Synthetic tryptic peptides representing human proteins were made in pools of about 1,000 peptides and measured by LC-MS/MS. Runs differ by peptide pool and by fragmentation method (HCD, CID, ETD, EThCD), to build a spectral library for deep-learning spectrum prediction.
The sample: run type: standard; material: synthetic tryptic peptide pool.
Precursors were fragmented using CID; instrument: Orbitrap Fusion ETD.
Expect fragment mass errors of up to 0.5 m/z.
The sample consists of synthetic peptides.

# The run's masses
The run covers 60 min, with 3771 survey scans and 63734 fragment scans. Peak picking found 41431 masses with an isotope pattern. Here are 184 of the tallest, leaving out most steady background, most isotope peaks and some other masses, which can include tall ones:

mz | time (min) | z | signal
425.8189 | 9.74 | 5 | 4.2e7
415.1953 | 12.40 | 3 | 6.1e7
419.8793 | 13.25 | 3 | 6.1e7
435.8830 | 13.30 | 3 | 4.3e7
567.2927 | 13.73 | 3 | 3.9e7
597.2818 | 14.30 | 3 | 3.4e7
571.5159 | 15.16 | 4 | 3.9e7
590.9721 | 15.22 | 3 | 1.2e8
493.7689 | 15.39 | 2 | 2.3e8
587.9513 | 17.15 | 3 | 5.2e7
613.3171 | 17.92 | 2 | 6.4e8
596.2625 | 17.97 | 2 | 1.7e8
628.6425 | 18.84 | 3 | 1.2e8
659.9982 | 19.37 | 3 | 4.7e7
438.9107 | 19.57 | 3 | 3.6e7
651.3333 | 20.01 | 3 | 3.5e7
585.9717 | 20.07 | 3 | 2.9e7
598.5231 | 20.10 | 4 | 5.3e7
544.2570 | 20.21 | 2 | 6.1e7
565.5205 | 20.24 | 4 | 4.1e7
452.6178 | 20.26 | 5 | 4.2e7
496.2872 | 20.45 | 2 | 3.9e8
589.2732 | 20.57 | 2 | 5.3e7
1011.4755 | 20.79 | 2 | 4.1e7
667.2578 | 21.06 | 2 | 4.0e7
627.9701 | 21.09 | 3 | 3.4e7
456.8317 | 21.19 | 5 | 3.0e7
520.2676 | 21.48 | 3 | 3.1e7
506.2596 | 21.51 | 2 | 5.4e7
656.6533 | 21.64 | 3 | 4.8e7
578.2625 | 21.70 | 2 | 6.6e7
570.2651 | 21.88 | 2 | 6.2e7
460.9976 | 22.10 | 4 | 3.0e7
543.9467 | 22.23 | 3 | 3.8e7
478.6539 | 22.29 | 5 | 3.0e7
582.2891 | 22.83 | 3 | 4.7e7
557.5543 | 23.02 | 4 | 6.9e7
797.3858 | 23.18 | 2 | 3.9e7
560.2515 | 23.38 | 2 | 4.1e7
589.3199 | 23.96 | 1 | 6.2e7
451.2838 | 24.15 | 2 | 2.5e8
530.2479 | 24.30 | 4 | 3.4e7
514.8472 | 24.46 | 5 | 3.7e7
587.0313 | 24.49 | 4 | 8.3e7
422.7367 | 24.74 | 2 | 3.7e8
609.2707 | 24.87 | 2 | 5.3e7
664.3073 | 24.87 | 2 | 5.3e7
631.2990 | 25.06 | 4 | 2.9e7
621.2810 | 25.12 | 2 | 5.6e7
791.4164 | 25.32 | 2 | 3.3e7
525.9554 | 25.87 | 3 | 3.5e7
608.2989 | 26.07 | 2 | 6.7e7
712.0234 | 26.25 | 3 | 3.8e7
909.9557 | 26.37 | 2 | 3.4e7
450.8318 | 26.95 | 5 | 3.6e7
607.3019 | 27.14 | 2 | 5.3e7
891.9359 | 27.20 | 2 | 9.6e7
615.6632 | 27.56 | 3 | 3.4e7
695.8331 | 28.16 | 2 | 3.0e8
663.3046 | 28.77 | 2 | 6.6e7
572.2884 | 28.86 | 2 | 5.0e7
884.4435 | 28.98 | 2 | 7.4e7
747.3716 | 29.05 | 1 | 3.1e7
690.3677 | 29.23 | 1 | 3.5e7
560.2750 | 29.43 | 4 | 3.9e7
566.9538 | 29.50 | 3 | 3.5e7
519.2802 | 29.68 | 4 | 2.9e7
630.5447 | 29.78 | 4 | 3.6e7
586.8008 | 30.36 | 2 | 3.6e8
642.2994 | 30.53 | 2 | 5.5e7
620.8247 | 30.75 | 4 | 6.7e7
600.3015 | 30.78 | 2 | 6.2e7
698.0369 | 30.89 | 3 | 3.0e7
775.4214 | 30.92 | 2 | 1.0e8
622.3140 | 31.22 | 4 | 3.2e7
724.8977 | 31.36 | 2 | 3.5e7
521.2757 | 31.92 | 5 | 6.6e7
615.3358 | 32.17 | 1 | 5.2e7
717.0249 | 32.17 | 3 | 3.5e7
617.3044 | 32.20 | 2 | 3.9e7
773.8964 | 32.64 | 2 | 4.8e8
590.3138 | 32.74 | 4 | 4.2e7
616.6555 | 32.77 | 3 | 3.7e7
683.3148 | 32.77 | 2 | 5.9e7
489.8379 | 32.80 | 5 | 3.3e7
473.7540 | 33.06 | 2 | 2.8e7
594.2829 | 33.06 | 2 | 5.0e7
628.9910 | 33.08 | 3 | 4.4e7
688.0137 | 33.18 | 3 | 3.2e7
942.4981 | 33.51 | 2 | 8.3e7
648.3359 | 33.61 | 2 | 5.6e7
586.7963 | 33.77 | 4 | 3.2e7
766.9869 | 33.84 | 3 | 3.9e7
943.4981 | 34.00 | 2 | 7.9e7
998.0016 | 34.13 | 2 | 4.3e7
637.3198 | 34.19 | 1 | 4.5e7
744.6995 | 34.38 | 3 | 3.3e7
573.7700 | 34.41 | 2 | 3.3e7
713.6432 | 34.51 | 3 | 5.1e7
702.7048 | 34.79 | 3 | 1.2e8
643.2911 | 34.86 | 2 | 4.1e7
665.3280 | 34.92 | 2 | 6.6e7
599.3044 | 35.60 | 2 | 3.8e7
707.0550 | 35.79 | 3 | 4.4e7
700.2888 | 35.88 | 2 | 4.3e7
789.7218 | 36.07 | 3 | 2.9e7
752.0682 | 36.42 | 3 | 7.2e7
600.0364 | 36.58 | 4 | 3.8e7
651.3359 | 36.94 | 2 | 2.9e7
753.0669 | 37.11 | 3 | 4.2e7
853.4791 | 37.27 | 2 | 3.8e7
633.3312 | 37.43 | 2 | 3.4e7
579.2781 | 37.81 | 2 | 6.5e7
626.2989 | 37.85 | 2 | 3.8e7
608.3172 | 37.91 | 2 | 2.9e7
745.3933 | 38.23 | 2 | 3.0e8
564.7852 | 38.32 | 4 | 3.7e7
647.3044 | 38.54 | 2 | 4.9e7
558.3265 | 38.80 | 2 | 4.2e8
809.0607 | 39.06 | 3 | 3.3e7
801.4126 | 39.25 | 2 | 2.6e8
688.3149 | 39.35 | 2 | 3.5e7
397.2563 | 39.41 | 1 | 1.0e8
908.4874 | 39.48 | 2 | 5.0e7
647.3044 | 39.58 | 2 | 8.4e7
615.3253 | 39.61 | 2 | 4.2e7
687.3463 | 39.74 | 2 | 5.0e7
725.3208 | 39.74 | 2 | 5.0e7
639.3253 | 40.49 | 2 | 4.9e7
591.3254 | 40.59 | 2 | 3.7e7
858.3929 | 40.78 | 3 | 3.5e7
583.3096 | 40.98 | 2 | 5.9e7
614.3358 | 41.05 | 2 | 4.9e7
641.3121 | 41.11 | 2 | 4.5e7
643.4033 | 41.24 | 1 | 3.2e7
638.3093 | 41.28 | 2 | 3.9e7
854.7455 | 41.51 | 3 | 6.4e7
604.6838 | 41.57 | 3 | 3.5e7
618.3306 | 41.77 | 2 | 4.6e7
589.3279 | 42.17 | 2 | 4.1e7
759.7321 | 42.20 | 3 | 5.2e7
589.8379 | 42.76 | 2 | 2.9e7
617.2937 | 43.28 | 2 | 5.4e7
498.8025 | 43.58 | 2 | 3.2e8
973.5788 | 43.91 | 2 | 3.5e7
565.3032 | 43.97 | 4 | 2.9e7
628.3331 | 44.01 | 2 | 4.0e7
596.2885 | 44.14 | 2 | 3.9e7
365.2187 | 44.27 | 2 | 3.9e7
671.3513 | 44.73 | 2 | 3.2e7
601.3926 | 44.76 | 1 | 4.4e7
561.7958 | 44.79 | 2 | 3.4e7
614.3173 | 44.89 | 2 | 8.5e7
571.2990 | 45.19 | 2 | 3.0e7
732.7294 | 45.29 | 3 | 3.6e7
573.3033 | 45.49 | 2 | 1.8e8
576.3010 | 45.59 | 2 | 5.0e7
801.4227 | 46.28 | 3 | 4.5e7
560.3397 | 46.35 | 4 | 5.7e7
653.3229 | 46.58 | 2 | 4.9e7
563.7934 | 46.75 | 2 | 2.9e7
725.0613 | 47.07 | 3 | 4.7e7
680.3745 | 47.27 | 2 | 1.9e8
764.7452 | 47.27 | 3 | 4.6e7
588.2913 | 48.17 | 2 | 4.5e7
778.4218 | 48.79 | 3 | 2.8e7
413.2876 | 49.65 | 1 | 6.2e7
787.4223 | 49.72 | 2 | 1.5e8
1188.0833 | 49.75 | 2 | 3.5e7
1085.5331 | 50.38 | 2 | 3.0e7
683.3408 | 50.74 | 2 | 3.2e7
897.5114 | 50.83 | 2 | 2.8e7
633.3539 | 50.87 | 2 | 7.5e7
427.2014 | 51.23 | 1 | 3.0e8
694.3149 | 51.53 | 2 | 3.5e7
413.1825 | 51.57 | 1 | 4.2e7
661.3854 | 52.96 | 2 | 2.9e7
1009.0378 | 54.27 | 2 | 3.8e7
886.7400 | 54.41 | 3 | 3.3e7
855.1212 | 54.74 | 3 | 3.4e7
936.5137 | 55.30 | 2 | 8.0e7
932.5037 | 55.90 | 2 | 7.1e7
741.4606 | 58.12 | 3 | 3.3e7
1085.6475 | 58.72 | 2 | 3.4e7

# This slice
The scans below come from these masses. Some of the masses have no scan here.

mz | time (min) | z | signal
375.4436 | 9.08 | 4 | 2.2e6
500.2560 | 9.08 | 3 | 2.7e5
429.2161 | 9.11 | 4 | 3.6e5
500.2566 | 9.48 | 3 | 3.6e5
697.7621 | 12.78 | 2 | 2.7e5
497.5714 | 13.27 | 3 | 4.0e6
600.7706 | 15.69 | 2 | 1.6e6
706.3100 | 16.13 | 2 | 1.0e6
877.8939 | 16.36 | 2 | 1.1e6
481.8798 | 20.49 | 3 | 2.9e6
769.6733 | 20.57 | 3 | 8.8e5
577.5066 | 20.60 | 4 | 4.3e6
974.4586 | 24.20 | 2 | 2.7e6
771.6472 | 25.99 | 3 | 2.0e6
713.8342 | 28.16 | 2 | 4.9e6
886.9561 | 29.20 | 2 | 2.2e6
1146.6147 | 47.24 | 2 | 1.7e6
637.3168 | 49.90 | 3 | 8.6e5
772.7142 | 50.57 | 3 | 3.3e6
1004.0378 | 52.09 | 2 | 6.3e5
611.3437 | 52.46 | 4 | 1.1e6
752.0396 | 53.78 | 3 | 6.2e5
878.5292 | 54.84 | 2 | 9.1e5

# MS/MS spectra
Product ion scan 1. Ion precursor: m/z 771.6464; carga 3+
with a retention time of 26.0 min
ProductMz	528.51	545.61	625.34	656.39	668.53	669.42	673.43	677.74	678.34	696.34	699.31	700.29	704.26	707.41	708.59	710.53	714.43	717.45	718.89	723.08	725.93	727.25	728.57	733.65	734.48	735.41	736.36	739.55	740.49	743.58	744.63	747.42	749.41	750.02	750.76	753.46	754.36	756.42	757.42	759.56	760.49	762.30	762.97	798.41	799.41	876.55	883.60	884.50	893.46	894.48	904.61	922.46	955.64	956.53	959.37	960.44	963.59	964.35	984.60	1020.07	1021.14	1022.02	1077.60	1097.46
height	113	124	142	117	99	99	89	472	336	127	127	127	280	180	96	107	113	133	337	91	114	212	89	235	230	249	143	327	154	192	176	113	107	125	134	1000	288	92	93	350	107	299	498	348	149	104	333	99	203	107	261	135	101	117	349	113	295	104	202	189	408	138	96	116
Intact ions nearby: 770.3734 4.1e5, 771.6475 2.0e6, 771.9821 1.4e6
Fragment assignments:
  893.46 y7
  1097.46 y9 +GF
  677.74 y11^2 +PC(+57.02)
  1020.07 y17^2
  959.37 b8
  876.55 b15^2
  894.48 y7 iso1
  960.44 b8 iso1
Sequence: NC(+57.02)KPTDENPC(+57.02)GFDSEC(+57.02)LNR
Estimated confidence: 0.90

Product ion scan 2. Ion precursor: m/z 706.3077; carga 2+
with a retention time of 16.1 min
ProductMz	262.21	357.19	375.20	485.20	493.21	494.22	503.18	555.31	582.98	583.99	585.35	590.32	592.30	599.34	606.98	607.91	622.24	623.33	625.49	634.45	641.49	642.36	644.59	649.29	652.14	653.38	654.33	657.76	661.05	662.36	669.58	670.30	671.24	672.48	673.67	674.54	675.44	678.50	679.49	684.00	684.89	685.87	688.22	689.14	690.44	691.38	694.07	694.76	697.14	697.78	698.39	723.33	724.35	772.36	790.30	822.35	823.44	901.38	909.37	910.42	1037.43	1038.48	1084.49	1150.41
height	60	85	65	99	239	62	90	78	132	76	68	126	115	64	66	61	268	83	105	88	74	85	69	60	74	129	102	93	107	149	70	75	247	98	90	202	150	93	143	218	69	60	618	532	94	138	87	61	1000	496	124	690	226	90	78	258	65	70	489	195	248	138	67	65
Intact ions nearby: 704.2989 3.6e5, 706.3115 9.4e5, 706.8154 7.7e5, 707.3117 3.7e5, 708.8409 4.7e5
Fragment assignments:
  262.21 y2 +SR
  493.21 y4 +C(+57.02)A
  622.24 y5 +E
  723.33 y6 +T
  822.35 y7 +V
  909.37 y8 +S
  1037.43 y9 +Q
  634.45 y11^2 +TE
  375.20 b4
  503.18 b5 +Q
  590.32 b6 +S
  790.30 b8 +VT
  1150.41 b11 +EC(+57.02)A
  357.19 b4-H2O
  485.20 b5-H2O
  671.24 b7-H2O
  772.36 b8-H2O
  901.38 b9-H2O
  697.14 prec-H2O^2
  494.22 y4 iso1
  623.33 y5 iso1
  724.35 y6 iso1
  823.44 y7 iso1
  910.42 y8 iso1
  1038.48 y9 iso1
Sequence: SGTEQSVTEC(+57.02)ASR
Estimated confidence: 0.99

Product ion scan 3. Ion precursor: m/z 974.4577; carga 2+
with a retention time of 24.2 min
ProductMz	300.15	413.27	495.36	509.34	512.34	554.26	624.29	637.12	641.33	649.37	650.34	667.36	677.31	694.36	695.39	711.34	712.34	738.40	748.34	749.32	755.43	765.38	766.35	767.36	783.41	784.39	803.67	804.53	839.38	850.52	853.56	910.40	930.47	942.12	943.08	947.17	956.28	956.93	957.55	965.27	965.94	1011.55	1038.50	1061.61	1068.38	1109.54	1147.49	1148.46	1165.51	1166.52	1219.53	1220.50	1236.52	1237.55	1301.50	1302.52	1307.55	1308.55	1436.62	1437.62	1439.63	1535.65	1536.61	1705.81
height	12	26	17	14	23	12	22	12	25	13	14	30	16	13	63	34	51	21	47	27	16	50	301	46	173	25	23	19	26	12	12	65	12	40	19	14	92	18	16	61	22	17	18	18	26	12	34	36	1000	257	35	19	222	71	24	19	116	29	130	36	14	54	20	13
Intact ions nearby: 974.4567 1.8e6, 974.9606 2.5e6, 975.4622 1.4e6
Fragment assignments:
  711.34 y6
  839.38 y7 +Q
  910.40 y8 +A
  1068.38 y10 +GT
  1165.51 y11 +P
  1236.52 y12 +A
  1307.55 y13 +A
  1436.62 y14 +E
  1535.65 y15 +V
  300.15 b3 +NQG
  413.27 b4 +L
  512.34 b5 +V
  641.33 b6 +E
  712.34 b7 +A
  783.41 b8 +A
  1038.50 b11 +PGT
  1109.54 b12 +A
  1439.63 b15 +QSD
  1147.49 y11-H2O
  1148.46 y11-NH3
  695.39 b7-NH3
  765.38 b8-H2O
  766.35 b8-NH3
  767.36 b8-NH3 iso1
  784.39 b8 iso1
  1166.52 y11 iso1
  1308.55 y13 iso1
  1437.62 y14 iso1
  1536.61 y15 iso1
Sequence: NQGLVEAAPGTAQSDTTC(+57.02)K
Estimated confidence: 0.99

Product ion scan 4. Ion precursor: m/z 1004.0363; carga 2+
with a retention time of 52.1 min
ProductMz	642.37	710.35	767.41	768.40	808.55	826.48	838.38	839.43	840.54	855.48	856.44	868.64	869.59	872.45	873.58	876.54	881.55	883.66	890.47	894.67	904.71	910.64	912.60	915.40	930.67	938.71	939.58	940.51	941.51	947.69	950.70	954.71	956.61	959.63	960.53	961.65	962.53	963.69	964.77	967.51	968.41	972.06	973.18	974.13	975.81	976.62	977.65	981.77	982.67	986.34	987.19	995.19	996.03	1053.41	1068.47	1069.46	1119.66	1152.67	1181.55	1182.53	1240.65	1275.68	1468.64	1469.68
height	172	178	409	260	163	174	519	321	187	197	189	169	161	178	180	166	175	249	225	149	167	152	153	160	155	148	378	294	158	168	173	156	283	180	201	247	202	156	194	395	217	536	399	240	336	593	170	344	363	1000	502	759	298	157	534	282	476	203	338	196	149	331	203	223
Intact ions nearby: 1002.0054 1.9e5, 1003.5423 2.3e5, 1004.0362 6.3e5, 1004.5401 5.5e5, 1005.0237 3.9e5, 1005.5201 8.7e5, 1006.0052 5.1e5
Fragment assignments:
  710.35 y6
  767.41 y7 +G
  838.38 y8 +A
  967.51 y9 +E
  1068.47 y10 +T
  1181.55 y11 +L
  1468.64 y14 +SSL
  883.66 y17^2 +VVV
  947.69 y18^2 +Q
  826.48 b8
  939.58 b9 +L
  1240.65 b12 +TEA
  808.55 b8-H2O
  1152.67 b11-NH3
  995.19 prec-H2O^2
  768.40 y7 iso1
  839.43 y8 iso1
  968.41 y9 iso1
  1069.46 y10 iso1
  1182.53 y11 iso1
  1469.68 y14 iso1
Sequence: LQVVVSSLLTEAGFESAEK
Estimated confidence: 0.99

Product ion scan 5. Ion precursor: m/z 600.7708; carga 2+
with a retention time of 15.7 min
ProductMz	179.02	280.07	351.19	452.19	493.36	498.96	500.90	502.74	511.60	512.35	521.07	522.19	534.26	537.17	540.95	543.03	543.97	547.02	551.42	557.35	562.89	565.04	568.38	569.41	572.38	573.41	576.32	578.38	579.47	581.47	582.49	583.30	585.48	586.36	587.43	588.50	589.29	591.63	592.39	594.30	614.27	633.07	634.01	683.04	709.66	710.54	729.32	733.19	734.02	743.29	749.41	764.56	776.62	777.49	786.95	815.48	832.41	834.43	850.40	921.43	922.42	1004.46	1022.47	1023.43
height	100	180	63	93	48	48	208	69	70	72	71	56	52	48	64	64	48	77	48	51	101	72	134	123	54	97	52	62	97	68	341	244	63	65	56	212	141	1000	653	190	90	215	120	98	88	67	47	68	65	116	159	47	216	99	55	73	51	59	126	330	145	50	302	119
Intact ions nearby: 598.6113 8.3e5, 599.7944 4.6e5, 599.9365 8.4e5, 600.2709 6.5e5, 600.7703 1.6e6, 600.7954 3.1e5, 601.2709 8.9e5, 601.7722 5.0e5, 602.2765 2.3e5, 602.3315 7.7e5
Fragment assignments:
  179.02 y1 +C(+57.02)
  280.07 y2 +T
  351.19 y3 +A
  452.19 y4 +T
  834.43 y8
  572.38 y11^2 +TAH
  749.41 b8
  850.40 b9 +T
  921.43 b10 +A
  1022.47 b11 +T
  534.26 y5-NH3
  832.41 b9-H2O
  1004.46 b11-H2O
  591.63 prec-H2O^2
  922.42 b10 iso1
  1023.43 b11 iso1
Sequence: GTAHPGEVTATC(+57.02)
Estimated confidence: 0.99

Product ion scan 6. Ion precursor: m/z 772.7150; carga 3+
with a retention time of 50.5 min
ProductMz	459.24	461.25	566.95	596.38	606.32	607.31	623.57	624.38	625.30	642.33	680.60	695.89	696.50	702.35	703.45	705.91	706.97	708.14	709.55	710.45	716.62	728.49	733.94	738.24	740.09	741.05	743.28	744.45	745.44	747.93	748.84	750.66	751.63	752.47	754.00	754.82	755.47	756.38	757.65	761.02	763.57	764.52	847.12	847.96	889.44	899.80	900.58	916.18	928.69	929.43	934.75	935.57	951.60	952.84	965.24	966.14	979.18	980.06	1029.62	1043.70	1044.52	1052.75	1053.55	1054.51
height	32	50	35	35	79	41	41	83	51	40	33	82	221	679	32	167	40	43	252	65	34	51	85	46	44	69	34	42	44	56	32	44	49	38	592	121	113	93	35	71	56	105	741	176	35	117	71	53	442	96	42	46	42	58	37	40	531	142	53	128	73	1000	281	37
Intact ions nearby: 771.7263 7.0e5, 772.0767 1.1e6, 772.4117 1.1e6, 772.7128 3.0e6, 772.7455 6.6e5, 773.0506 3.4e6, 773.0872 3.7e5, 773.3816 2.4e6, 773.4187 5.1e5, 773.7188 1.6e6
Fragment assignments:
  889.44 y7
  566.95 y10^2 +GSV
  709.55 y13^2 +GDI
  847.12 y15^2 +FQ
  928.69 y16^2 +Y
  979.18 y17^2 +T
  1052.75 y18^2 +F
  702.35 y18^3
  461.25 b4
  624.38 b5 +Y
Sequence: VLFTYFQGDIGSVVDEHFSR
Estimated confidence: 0.90

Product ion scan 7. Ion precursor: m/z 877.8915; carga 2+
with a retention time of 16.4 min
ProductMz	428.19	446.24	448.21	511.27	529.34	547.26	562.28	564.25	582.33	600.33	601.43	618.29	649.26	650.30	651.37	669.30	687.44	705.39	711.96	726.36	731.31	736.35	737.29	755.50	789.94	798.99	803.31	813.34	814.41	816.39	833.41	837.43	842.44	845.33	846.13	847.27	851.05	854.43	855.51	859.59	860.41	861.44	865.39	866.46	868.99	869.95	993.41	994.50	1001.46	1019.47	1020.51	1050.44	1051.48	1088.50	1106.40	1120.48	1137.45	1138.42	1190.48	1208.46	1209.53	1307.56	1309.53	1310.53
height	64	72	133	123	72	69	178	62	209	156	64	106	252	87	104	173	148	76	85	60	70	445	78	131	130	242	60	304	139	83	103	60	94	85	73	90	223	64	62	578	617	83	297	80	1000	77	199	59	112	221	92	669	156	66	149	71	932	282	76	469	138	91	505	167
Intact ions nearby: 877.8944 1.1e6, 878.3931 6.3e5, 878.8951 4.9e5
Fragment assignments:
  448.21 y4
  562.28 y5 +N
  649.26 y6 +S
  736.35 y7 +S
  865.39 y8 +E
  993.41 y9 +Q
  1050.44 y10 +G
  1137.45 y11 +S
  1208.46 y12 +A
  1309.53 y13 +T
  711.96 y14^2 +L
  755.50 y15^2 +S
  798.99 y16^2 +S
  446.24 b5
  547.26 b6 +T
  618.29 b7 +A
  705.39 b8 +S
  1019.47 b11 +GQE
  1106.40 b12 +S
  1307.56 b14 +SN
  847.27 y8-H2O
  1120.48 y11-NH3
  1190.48 y12-H2O
  428.19 b5-H2O
  529.34 b6-H2O
  600.33 b7-H2O
  1001.46 b11-H2O
  1088.50 b12-H2O
  868.99 prec-H2O^2
  601.43 b7-H2O iso1
  650.30 y6 iso1
  737.29 y7 iso1
  866.46 y8 iso1
  994.50 y9 iso1
  1020.51 b11 iso1
  1051.48 y10 iso1
  1138.42 y11 iso1
  1209.53 y12 iso1
  1310.53 y13 iso1
Sequence: SASSLTASGQESSNGTDR
Estimated confidence: 0.99

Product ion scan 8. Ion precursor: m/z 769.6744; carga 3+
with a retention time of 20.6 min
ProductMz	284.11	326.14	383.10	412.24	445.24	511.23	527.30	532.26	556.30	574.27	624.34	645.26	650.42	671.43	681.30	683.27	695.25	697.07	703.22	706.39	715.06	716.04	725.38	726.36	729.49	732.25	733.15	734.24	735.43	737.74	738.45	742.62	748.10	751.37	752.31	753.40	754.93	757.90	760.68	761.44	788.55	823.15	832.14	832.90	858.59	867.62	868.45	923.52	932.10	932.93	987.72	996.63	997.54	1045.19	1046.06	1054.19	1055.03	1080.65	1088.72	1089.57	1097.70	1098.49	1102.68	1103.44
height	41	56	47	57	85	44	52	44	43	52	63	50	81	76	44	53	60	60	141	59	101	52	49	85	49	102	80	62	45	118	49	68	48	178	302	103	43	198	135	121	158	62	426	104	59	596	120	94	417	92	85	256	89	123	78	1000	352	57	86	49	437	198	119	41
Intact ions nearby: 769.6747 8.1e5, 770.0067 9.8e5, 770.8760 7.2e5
Fragment assignments:
  527.30 y4
  650.42 y11^2
  715.06 y12^2 +E
  788.55 y13^2 +F
  832.14 y14^2 +S
  867.62 y15^2 +A
  932.10 y16^2 +E
  996.63 y17^2 +E
  1054.19 y18^2 +D
  1097.70 y19^2 +S
  445.24 b4
  574.27 b5 +E
  645.26 b6 +A
  732.25 b7 +S
  624.34 y5-H2O
  1045.19 y18-H2O^2
  556.30 b5-H2O
  703.22 y18^3 or b13-H2O^2
Sequence: LSDEEASFESEQANKDHNEK
Estimated confidence: 0.99

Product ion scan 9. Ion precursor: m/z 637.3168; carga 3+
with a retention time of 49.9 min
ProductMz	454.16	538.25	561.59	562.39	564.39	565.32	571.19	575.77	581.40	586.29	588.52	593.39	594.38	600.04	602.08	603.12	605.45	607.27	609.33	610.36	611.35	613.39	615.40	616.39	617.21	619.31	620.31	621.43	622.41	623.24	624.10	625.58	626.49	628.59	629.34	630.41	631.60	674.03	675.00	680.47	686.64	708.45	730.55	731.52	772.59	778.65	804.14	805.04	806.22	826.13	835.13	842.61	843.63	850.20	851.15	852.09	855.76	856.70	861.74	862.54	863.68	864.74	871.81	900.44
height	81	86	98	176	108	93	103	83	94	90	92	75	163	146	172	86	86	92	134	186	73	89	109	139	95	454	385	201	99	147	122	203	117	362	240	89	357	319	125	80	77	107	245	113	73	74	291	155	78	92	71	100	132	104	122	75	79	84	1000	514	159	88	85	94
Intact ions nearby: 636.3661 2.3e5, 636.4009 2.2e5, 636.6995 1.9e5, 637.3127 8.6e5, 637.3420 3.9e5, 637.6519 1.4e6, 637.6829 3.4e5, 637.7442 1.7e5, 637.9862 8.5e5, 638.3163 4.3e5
Fragment assignments:
  538.25 y4
  708.45 y6 +AV
  674.03 y12^2
  730.55 y13^2 +L
  804.14 y14^2 +F
  861.74 y15^2 +D
  564.39 b5
  602.08 b11^2
  628.59 b12-H2O^2
  631.60 prec-H2O^3
Sequence: STDFLSHPFGIAVFEDK
Estimated confidence: 0.99

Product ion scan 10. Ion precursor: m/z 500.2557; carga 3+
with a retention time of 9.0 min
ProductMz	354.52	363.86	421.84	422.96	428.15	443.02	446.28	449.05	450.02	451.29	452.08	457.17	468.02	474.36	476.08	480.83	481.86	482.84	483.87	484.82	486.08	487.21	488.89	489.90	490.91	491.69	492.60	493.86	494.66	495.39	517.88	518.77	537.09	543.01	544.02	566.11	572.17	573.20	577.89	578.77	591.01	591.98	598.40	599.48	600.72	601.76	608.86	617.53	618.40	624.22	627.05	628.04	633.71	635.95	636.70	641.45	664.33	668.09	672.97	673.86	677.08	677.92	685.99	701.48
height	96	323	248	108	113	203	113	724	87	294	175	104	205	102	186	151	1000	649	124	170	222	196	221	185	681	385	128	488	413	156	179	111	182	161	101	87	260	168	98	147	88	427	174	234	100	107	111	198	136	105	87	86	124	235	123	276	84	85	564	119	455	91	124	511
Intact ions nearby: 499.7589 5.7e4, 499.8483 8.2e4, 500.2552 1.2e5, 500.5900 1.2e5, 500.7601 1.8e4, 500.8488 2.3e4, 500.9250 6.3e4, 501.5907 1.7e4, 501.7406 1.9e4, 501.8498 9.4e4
Fragment assignments:
  598.40 y6
  672.97 y13^2
  701.48 y14^2 +G
  446.28 b5
  451.29 b9^2
  591.98 b12^2 +SGH
  641.45 b13^2 +V
  677.08 b14^2 +A
  449.05 y13^3 or y9^2
Sequence: PGPGHRSPDSGHVAK
Estimated confidence: 0.99

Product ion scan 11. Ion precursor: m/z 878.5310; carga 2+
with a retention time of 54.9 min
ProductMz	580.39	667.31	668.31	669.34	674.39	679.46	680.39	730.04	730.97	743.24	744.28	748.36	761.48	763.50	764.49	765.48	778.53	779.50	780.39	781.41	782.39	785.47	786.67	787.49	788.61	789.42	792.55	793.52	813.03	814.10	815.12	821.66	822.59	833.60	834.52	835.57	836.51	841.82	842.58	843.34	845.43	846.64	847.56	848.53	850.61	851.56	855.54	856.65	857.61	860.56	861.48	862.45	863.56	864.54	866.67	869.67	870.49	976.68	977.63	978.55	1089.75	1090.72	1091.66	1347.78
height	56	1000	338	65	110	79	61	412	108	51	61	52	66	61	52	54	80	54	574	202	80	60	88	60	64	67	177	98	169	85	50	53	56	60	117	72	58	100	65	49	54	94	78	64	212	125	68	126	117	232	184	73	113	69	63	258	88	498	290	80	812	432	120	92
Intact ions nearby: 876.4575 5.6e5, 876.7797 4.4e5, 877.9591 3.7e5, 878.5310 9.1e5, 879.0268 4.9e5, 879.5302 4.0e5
Fragment assignments:
  667.31 y5
  780.39 y6 +L
  978.55 y8 +VV
  1091.66 y9 +L
  730.04 y13^2
  786.67 y14^2 +I
  778.53 b8
  976.68 b10 +VV
  1089.75 b11 +L
  761.48 b8-NH3
  860.56 b9-NH3
  869.67 prec-H2O^2
  668.31 y5 iso1
  781.41 y6 iso1
  977.63 b10 iso1
  1090.72 b11 iso1
Sequence: LAIPAAKLVVLPYQM(+15.99)L
Estimated confidence: 0.99

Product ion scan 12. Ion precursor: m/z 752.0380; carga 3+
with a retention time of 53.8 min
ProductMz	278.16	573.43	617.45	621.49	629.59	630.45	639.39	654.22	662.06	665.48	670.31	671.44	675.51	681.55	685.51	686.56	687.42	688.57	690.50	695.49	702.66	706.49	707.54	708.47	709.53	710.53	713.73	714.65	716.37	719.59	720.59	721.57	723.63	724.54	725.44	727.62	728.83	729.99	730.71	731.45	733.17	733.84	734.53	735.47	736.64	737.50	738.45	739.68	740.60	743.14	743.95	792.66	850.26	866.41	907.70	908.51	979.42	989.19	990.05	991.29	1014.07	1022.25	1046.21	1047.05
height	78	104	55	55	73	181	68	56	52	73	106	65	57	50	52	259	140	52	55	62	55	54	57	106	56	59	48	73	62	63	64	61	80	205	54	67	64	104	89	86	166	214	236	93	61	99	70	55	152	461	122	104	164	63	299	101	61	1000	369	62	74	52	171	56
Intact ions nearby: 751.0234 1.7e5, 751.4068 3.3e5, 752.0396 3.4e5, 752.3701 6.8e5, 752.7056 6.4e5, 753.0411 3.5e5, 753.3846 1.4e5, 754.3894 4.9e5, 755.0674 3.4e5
Fragment assignments:
  670.31 y6
  573.43 y10^2
  686.56 y12^2 +LL
  743.14 y13^2 +L
  792.66 y14^2 +V
  850.26 y15^2 +D
  907.70 y16^2 +D
  989.19 y17^2 +Y
  1046.21 y18^2 +N
  278.16 b2 +YN
  866.41 b7-NH3
Sequence: YNYDDVLLLSQFIRPHGGM(+15.99)
Estimated confidence: 0.99

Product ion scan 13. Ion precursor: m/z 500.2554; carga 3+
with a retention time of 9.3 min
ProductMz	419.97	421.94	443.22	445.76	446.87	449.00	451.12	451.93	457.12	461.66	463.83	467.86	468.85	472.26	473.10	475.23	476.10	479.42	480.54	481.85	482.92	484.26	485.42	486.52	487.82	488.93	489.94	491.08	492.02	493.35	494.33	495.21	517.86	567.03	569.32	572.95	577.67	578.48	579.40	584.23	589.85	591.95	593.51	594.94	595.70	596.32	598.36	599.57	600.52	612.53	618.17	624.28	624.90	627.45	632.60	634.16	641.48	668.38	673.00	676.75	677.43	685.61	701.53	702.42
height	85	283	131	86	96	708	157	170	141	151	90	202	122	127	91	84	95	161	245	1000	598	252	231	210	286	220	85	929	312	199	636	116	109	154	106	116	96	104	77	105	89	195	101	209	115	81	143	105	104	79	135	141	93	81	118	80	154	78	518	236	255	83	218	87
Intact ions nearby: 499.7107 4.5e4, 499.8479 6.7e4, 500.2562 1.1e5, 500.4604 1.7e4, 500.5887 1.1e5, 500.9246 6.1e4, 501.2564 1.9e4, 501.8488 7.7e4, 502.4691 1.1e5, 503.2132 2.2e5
Same precursor as scan 10 and at about the same time. Recurring here: scan 10's b12^2, b13^2, y6, y13^2 and y14^2.
Fragment assignments:
  598.36 y6
  673.00 y13^2
  701.53 y14^2 +G
  591.95 b12^2
  641.48 b13^2 +V
  449.00 y13^3 or y9^2
  494.33 prec-H2O^3
Sequence: PGPGHRSPDSGHVAK
Estimated confidence: 0.99

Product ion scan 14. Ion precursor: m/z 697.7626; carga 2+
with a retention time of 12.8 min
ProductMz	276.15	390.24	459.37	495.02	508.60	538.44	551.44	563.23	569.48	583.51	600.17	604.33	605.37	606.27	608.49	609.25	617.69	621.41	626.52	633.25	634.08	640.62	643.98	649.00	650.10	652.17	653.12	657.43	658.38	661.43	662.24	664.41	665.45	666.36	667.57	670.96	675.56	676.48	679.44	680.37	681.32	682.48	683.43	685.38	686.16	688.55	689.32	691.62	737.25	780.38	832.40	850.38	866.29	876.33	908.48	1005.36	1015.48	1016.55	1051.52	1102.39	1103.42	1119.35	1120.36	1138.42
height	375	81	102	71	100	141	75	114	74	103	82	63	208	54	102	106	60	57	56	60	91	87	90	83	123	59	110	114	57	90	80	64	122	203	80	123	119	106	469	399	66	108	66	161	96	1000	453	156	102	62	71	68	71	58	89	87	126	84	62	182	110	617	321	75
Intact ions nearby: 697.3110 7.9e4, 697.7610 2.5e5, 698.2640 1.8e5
Fragment assignments:
  276.15 y2 +PC(+57.02)
  390.24 y3 +N
  634.08 y5 +DE
  832.40 y7 +PT
  617.69 y10^2 +NC(+57.02)K
  563.23 b4
  876.33 b7 +PTD
  1005.36 b8 +E
  1119.35 b9 +N
  1102.39 b9-NH3 or y9-H2O
  688.55 prec-H2O^2
Sequence: C(+57.02)NC(+57.02)KPTDENPC(+57.02)
Estimated confidence: 0.99

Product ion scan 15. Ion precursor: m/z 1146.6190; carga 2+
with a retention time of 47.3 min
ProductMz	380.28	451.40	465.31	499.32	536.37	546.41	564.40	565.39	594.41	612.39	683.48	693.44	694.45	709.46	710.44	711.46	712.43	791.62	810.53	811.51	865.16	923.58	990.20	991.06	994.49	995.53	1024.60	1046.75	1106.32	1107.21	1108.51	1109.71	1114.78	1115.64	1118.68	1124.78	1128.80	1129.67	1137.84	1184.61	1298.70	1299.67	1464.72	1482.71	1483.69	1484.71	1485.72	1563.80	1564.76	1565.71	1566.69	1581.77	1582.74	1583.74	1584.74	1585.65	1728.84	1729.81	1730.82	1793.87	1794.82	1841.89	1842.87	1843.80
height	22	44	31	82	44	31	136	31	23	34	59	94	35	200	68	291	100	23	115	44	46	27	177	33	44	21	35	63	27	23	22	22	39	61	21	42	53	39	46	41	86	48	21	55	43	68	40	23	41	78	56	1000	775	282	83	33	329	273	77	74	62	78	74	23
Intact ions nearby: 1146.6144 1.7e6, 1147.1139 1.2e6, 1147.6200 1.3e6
Fragment assignments:
  499.32 y5
  612.39 y6 +L
  709.46 y7 +P
  810.53 y8 +T
  923.58 y9 +L
  1024.60 y10 +T
  1184.61 y11 +C(+57.02)
  1298.70 y12 +N
  1484.71 y14 +GE
  1581.77 y15 +P
  1728.84 y16 +F
  865.16 y16^2
  1841.89 y17 +L
  990.20 y18^2 +H
  1046.75 y19^2 +L
  451.40 b4
  564.40 b5 +L
  711.46 b6 +F
  994.49 b9 +PGE
  1108.51 b10 +N
  1482.71 b13 +C(+57.02)TL
  1793.87 b16 +TPL
  594.41 y6-H2O
  1563.80 y15-H2O
  1564.76 y15-NH3
  546.41 b5-H2O
  693.44 b6-H2O
  1464.72 b13-H2O
  1565.71 b14-H2O
  536.37 a5
  683.48 a6
  565.39 b5 iso1
  694.45 b6-H2O iso1
  710.44 y7 iso1
  712.43 b6 iso1
  811.51 y8 iso1
  995.53 b9 iso1
  1299.67 y12 iso1
  1483.69 b13 iso1
  1485.72 y14 iso1
  1582.74 y15 iso1
  1729.81 y16 iso1
  1794.82 b16 iso1
  1842.87 y17 iso1
Sequence: VTLHLFPGENC(+57.02)TLTPLPGVAR
Estimated confidence: 0.99

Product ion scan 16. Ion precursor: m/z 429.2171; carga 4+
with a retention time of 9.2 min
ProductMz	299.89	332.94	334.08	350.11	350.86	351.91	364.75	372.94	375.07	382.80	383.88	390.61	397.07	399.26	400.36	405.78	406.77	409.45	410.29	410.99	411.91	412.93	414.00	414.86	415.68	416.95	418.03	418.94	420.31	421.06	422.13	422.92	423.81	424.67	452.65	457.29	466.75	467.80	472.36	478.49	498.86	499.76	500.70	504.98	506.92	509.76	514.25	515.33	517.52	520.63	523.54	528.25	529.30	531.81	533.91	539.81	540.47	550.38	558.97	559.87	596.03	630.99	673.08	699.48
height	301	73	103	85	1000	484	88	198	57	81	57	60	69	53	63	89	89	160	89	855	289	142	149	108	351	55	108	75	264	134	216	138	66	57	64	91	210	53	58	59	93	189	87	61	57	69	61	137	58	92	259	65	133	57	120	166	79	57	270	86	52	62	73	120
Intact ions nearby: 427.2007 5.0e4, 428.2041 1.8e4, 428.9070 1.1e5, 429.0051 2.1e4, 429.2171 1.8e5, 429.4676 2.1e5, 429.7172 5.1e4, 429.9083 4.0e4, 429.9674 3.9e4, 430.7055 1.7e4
Fragment assignments:
  405.78 y8^2
  409.45 b8^2
  558.97 b11^2 +SPD
  699.48 b14^2 +SGH
  299.89 y6^2 or y9^3
Sequence: QSPGPGHRSPDSGHVAK
Estimated confidence: 0.95

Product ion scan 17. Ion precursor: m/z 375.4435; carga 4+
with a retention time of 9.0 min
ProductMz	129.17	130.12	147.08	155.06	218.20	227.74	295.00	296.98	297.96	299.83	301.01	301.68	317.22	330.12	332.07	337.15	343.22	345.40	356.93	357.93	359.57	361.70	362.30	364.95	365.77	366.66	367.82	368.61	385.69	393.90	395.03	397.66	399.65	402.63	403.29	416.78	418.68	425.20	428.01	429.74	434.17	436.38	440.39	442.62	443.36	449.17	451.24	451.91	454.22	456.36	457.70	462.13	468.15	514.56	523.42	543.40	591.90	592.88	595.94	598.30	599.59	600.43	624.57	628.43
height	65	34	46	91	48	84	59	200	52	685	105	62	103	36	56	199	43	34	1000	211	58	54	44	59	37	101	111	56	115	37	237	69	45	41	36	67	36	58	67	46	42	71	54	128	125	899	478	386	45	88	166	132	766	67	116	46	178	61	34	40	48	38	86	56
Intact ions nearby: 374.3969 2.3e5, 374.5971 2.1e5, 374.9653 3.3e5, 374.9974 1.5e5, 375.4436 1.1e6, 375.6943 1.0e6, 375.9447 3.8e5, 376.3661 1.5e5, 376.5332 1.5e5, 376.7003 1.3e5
Same neutral mass as scan 10, at another charge and at about the same time. Recurring here: that scan's b9^2, b12^2 and y6.
Fragment assignments:
  147.08 y1 +K
  218.20 y2 +A
  317.22 y3 +V
  454.22 y4 +H
  227.74 y4^2
  598.30 y6 +SG
  356.93 y7^2 +D
  624.57 y12^2
  468.15 y14^3 +GP
  155.06 b2 +PG
  451.24 b9^2
  523.42 b11^2 +SG
  591.90 b12^2 +H
  395.03 b12^3
  299.83 y6^2 or y9^3
  449.17 y9^2 or y13^3
Sequence: PGPGHRSPDSGHVAK
Estimated confidence: 0.99

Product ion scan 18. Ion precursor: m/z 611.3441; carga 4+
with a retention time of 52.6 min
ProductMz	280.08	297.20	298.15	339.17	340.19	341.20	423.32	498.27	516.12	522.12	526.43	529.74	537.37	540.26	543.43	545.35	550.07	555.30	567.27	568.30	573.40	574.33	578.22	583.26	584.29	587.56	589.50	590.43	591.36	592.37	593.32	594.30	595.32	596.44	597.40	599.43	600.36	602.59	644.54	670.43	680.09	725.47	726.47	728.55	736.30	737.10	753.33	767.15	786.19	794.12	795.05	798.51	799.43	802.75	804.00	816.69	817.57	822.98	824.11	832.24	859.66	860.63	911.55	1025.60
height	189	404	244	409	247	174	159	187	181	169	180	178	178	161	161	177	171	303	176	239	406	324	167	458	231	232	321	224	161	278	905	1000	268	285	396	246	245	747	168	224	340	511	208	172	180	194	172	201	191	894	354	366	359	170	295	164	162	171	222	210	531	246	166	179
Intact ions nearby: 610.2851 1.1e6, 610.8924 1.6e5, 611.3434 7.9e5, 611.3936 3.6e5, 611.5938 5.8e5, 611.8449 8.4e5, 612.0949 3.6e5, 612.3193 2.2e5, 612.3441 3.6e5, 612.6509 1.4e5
Fragment assignments:
  670.43 y6
  798.51 y7 +K
  644.54 y11^2
  680.09 y12^2 +A
  736.30 y13^2 +L
  794.12 y14^2 +D
  859.66 y15^2 +M
  573.40 y15^3
  555.30 b5
  725.47 b7 +GL
  578.22 b11^2
  822.98 b15^2
  339.17 y3-H2O
  537.37 b5-H2O
  594.30 b6-H2O
  595.32 b6-H2O iso1
  726.47 b7 iso1
Sequence: SRPLTGLMDLAKEMTKEALPIK
Estimated confidence: 0.99

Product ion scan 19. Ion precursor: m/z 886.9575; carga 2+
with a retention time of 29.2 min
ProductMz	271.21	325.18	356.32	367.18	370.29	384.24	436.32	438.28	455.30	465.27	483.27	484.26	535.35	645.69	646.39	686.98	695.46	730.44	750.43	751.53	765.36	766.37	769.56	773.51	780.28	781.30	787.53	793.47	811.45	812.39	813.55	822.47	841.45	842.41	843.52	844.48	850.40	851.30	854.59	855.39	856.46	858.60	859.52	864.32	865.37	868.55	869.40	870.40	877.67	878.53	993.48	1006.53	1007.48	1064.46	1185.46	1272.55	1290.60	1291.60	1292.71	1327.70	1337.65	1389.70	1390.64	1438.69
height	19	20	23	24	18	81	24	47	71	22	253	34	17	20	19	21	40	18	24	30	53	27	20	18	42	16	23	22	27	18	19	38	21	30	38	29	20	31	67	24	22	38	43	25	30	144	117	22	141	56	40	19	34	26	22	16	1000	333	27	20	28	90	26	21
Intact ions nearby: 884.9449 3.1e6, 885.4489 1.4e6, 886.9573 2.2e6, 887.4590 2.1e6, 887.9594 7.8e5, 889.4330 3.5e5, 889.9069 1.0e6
Fragment assignments:
  436.32 y4
  535.35 y5 +V
  750.43 y7 +SQ
  865.37 y8 +D
  993.48 y9 +Q
  1064.46 y10 +A
  1290.60 y12 +PE
  1389.70 y13 +V
  695.46 y13^2
  787.53 y15^2 +AL
  858.60 y17^2 +AA
  384.24 b5
  483.27 b6 +V
  780.28 b9 +PEA
  1337.65 b14
  1438.69 b15 +T
  1272.55 y12-H2O
  367.18 b5-NH3
  465.27 b6-H2O
  356.32 a5
  455.30 a6
  877.67 prec-H2O^2
  484.26 b6 iso1
  781.30 b9 iso1
  1291.60 y12 iso1
  1390.64 y13 iso1
Sequence: GAAALVPEAQDSQVTSTK
Estimated confidence: 0.99

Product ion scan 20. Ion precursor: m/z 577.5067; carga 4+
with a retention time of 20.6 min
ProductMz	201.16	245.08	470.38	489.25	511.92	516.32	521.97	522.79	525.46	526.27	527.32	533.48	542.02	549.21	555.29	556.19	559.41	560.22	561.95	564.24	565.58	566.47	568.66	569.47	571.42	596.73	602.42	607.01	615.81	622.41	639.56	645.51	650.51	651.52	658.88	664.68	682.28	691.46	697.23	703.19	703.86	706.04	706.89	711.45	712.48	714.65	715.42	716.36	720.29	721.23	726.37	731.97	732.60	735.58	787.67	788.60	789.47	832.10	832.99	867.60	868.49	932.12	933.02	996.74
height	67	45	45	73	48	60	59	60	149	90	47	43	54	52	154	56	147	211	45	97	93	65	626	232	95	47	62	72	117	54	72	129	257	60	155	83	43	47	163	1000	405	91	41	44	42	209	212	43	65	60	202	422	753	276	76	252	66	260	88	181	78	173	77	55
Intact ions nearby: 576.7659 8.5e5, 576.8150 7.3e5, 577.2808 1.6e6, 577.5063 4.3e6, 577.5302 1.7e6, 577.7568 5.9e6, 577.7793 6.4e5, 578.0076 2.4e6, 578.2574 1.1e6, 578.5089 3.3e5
The same neutral mass as scan 8, at another charge and at about the same time. Shared peaks include scan 8's b6, b7, y11^2, y13^2, y14^2, y16^2 and y17^2.
Fragment assignments:
  607.01 y10^2
  650.51 y11^2 +S
  788.60 y13^2 +FE
  832.10 y14^2 +S
  555.29 y14^3
  932.12 y16^2 +EA
  996.74 y17^2 +E
  703.19 y18^3 +D
  201.16 b2 +LS
  645.51 b6
  732.60 b7 +S
  706.04 y12-H2O^2
  867.60 y15^2 or y7-NH3
Sequence: LSDEEASFESEQANKDHNEK
Estimated confidence: 0.99

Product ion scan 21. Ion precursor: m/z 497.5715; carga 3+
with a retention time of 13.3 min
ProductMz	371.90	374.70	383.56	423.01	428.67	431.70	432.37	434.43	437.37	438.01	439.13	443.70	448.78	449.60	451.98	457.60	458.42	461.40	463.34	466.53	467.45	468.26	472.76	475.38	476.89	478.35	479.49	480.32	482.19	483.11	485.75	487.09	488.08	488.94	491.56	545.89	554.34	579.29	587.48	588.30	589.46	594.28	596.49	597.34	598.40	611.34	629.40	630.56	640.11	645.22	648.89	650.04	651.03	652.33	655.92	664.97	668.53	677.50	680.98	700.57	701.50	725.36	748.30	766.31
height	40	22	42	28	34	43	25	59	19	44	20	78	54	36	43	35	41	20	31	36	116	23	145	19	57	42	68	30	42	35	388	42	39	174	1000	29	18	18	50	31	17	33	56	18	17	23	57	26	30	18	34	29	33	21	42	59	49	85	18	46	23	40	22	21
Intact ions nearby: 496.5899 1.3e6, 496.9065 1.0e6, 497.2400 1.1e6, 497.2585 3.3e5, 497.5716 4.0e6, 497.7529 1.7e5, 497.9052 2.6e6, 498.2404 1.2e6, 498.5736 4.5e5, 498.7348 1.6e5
Fragment assignments:
  766.31 y7
  677.50 y13^2
  725.36 b7
  472.76 b13^3
  491.56 prec-H2O^3
Sequence: HGTSLTQHEVTHSG
Estimated confidence: 0.99

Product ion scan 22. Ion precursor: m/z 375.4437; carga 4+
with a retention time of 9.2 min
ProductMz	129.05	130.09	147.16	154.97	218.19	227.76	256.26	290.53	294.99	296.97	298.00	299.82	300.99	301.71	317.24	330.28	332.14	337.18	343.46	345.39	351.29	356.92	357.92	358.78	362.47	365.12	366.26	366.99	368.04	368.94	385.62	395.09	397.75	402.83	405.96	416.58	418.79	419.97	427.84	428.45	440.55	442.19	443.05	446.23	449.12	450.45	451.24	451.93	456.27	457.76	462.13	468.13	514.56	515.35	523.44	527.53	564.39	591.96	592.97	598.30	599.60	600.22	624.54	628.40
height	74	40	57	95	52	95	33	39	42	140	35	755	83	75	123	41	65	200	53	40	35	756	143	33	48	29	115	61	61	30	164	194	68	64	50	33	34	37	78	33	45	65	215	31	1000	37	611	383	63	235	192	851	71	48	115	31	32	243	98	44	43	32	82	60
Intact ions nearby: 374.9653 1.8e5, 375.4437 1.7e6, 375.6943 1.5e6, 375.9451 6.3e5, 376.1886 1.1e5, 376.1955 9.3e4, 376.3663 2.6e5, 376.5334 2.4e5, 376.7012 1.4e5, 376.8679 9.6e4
Same neutral mass as scan 10, in a different charge state and at about the same time. Shared peaks include scan 10's b5, b9^2, b12^2 and y6.
Fragment assignments:
  147.16 y1 +K
  218.19 y2 +A
  317.24 y3 +V
  227.76 y4^2 +H
  598.30 y6 +SG
  356.92 y7^2 +D
  624.54 y12^2
  468.13 y14^3 +GP
  154.97 b2 +PG
  446.23 b5 +PGH
  451.24 b9^2
  523.44 b11^2 +SG
  591.96 b12^2 +H
  395.09 b12^3
  299.82 y6^2 or y9^3
  449.12 y9^2 or y13^3
Sequence: PGPGHRSPDSGHVAK
Estimated confidence: 0.99

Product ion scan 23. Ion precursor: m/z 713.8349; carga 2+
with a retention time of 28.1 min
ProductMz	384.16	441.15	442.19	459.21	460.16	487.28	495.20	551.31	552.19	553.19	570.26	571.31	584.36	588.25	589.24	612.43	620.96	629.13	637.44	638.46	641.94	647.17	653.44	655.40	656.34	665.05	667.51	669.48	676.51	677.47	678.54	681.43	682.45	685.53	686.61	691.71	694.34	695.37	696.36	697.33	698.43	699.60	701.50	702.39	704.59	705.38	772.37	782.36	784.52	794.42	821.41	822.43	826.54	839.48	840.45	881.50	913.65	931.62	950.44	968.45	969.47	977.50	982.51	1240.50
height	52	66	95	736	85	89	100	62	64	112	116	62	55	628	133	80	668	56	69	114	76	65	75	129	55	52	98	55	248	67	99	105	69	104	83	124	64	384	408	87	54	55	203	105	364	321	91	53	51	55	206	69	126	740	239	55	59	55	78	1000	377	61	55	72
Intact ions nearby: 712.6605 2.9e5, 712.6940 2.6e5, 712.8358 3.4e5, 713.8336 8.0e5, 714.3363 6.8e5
Fragment assignments:
  459.21 y5
  588.25 y6 +E
  701.50 y7 +I
  772.37 y8 +A
  1240.50 y12
  620.96 y12^2
  584.36 b5
  655.40 b6 +A
  839.48 b8 +AI
  968.45 b9 +E
  676.51 b13^2
  441.15 y5-H2O
  442.19 y5-NH3
  570.26 y6-H2O
  637.44 b6-H2O
  821.41 b8-H2O
  950.44 b9-H2O
  704.59 prec-H2O^2
  460.16 y5 iso1
  589.24 y6 iso1
  656.34 b6 iso1
  702.39 y7 iso1
  822.43 b8-H2O iso1
  840.45 b8 iso1
  969.47 b9 iso1
Sequence: SVPHYAAIEPDGNG
Estimated confidence: 0.99

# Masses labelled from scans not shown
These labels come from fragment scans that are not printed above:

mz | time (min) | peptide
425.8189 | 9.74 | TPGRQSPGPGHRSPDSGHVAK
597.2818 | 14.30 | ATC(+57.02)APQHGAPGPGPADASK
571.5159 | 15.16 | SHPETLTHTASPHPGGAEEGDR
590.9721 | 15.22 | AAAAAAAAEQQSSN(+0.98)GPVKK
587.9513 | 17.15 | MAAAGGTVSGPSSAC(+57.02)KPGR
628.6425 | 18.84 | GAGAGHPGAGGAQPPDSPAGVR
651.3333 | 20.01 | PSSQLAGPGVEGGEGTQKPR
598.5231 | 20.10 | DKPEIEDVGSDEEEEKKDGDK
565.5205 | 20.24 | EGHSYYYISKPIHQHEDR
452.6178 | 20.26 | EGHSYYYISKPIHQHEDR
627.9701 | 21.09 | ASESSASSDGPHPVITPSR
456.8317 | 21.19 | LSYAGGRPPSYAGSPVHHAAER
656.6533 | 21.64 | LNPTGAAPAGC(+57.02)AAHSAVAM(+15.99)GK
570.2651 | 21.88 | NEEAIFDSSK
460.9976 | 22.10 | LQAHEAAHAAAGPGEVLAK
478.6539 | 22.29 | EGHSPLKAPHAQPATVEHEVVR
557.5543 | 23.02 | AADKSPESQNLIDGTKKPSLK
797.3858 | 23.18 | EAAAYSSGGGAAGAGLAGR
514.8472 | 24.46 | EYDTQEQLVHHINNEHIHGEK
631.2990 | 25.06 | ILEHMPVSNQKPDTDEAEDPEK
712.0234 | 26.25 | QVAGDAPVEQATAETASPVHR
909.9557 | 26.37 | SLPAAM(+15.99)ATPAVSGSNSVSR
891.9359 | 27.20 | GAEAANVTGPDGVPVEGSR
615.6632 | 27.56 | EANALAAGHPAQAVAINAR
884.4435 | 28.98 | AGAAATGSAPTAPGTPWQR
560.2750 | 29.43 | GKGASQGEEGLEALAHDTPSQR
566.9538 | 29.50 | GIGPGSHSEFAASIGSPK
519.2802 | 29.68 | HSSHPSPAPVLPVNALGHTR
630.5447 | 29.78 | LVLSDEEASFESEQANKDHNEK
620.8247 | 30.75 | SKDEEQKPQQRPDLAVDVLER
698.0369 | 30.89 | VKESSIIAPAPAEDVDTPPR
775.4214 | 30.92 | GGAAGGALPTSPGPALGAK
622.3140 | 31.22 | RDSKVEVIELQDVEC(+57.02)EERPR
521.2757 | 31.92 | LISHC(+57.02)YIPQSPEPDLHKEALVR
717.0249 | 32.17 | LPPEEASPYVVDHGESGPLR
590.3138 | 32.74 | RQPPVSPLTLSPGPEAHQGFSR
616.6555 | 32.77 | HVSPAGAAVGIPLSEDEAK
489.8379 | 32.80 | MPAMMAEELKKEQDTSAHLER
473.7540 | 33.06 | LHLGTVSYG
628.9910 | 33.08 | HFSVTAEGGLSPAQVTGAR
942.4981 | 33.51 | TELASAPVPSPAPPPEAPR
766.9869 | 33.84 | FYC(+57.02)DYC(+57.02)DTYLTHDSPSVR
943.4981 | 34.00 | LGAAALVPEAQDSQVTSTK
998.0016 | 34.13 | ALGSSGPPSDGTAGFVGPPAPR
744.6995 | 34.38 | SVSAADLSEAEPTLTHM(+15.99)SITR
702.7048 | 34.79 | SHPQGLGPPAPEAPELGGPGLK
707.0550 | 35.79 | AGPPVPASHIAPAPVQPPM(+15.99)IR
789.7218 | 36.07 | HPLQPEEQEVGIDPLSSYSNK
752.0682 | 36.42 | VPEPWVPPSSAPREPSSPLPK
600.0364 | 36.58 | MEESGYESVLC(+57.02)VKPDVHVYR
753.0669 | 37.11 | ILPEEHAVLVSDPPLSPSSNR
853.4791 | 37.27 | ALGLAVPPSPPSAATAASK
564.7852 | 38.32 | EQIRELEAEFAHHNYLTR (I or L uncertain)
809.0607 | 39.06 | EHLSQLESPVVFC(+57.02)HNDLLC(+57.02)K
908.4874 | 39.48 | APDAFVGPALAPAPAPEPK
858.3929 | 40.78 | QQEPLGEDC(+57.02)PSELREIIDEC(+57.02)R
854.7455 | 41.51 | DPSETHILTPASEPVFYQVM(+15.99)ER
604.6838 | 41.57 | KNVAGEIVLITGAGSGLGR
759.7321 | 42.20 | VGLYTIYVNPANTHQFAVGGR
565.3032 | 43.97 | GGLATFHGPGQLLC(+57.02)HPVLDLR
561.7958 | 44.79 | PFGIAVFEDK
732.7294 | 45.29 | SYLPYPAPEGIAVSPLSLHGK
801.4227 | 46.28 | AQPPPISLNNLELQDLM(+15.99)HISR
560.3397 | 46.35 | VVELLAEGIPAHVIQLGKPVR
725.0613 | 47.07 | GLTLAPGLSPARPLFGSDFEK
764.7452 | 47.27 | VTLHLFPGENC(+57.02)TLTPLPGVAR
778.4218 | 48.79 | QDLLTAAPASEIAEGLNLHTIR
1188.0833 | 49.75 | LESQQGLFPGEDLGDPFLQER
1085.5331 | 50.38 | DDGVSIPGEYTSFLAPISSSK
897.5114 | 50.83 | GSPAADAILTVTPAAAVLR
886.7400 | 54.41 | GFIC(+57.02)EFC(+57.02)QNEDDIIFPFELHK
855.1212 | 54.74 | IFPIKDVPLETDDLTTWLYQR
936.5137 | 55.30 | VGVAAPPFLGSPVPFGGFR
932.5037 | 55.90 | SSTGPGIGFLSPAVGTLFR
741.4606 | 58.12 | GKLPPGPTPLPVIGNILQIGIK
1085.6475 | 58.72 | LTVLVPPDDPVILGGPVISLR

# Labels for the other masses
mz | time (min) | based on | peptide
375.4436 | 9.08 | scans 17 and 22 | PGPGHRSPDSGHVAK
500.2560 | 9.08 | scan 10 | PGPGHRSPDSGHVAK
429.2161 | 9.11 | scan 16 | QSPGPGHRSPDSGHVAK
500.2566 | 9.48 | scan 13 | PGPGHRSPDSGHVAK
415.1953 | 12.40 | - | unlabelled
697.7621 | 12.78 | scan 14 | C(+57.02)NC(+57.02)KPTDENPC(+57.02)
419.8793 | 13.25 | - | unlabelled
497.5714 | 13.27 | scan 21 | HGTSLTQHEVTHSG
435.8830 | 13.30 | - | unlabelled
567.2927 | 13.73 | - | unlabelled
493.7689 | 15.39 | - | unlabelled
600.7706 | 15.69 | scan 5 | GTAHPGEVTATC(+57.02)
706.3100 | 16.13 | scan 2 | SGTEQSVTEC(+57.02)ASR
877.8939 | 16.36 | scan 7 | SASSLTASGQESSNGTDR
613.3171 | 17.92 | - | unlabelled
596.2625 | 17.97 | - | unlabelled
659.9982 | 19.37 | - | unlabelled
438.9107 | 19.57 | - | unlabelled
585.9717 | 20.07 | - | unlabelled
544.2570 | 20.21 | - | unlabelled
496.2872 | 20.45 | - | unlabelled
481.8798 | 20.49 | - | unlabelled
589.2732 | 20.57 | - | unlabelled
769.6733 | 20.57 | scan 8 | LSDEEASFESEQANKDHNEK
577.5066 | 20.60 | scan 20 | LSDEEASFESEQANKDHNEK
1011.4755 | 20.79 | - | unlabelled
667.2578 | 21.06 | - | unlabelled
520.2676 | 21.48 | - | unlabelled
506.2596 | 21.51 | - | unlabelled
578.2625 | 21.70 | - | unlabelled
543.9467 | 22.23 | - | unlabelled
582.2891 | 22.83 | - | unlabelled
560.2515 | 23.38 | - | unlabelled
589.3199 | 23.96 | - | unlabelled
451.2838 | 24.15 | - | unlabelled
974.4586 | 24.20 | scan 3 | NQGLVEAAPGTAQSDTTC(+57.02)K
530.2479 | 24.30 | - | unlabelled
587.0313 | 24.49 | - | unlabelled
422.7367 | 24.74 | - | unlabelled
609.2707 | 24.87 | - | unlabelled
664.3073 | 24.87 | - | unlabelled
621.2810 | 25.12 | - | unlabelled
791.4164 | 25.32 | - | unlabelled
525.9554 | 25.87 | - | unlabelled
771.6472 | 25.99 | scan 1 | NC(+57.02)KPTDENPC(+57.02)GFDSEC(+57.02)LNR
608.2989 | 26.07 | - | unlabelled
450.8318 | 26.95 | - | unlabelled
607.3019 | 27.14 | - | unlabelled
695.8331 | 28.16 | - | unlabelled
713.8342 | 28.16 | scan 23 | SVPHYAAIEPDGNG
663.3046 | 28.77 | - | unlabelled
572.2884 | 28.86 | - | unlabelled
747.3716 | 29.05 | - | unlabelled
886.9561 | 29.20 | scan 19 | GAAALVPEAQDSQVTSTK
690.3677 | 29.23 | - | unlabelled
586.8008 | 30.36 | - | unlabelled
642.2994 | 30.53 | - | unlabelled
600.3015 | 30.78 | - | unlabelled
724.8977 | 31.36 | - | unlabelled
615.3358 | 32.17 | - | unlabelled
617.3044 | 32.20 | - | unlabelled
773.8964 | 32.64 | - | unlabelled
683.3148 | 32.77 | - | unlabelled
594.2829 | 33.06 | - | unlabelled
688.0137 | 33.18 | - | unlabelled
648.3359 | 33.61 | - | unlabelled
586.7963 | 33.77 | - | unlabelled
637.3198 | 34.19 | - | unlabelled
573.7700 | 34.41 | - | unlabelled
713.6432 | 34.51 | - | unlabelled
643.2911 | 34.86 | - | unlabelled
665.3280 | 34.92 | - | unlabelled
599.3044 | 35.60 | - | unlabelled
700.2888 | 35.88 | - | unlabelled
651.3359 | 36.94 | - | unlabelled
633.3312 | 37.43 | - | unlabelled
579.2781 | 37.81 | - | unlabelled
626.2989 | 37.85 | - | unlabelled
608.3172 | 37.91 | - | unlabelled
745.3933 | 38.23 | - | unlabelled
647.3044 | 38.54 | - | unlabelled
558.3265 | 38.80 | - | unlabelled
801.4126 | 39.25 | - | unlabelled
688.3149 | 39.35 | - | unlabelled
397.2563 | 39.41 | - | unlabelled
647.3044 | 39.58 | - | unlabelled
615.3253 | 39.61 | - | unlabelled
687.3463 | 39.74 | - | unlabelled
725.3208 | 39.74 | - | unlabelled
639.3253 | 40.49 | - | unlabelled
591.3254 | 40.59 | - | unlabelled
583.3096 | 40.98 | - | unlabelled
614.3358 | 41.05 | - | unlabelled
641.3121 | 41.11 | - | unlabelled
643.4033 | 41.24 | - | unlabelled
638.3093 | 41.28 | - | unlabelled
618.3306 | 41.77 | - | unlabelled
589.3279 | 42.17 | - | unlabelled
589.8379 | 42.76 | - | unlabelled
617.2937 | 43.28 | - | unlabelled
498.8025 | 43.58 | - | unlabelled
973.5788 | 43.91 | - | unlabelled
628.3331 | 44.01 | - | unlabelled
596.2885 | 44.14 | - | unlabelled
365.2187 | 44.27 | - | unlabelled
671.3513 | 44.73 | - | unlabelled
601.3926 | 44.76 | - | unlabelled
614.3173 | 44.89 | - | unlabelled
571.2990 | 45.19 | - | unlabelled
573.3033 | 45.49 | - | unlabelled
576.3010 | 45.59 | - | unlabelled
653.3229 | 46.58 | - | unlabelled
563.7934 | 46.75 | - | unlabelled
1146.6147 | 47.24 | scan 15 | VTLHLFPGENC(+57.02)TLTPLPGVAR
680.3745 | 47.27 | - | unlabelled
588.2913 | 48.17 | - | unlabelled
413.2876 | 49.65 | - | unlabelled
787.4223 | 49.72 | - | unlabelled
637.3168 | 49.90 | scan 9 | STDFLSHPFGIAVFEDK
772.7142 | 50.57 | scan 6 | VLFTYFQGDIGSVVDEHFSR
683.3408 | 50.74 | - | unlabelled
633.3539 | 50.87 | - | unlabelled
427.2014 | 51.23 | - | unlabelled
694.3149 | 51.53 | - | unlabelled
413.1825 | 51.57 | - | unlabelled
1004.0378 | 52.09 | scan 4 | LQVVVSSLLTEAGFESAEK
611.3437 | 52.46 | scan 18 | SRPLTGLMDLAKEMTKEALPIK
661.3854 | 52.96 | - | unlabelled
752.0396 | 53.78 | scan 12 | YNYDDVLLLSQFIRPHGGM(+15.99)
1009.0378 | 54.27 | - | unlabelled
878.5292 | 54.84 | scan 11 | LAIPAAKLVVLPYQM(+15.99)L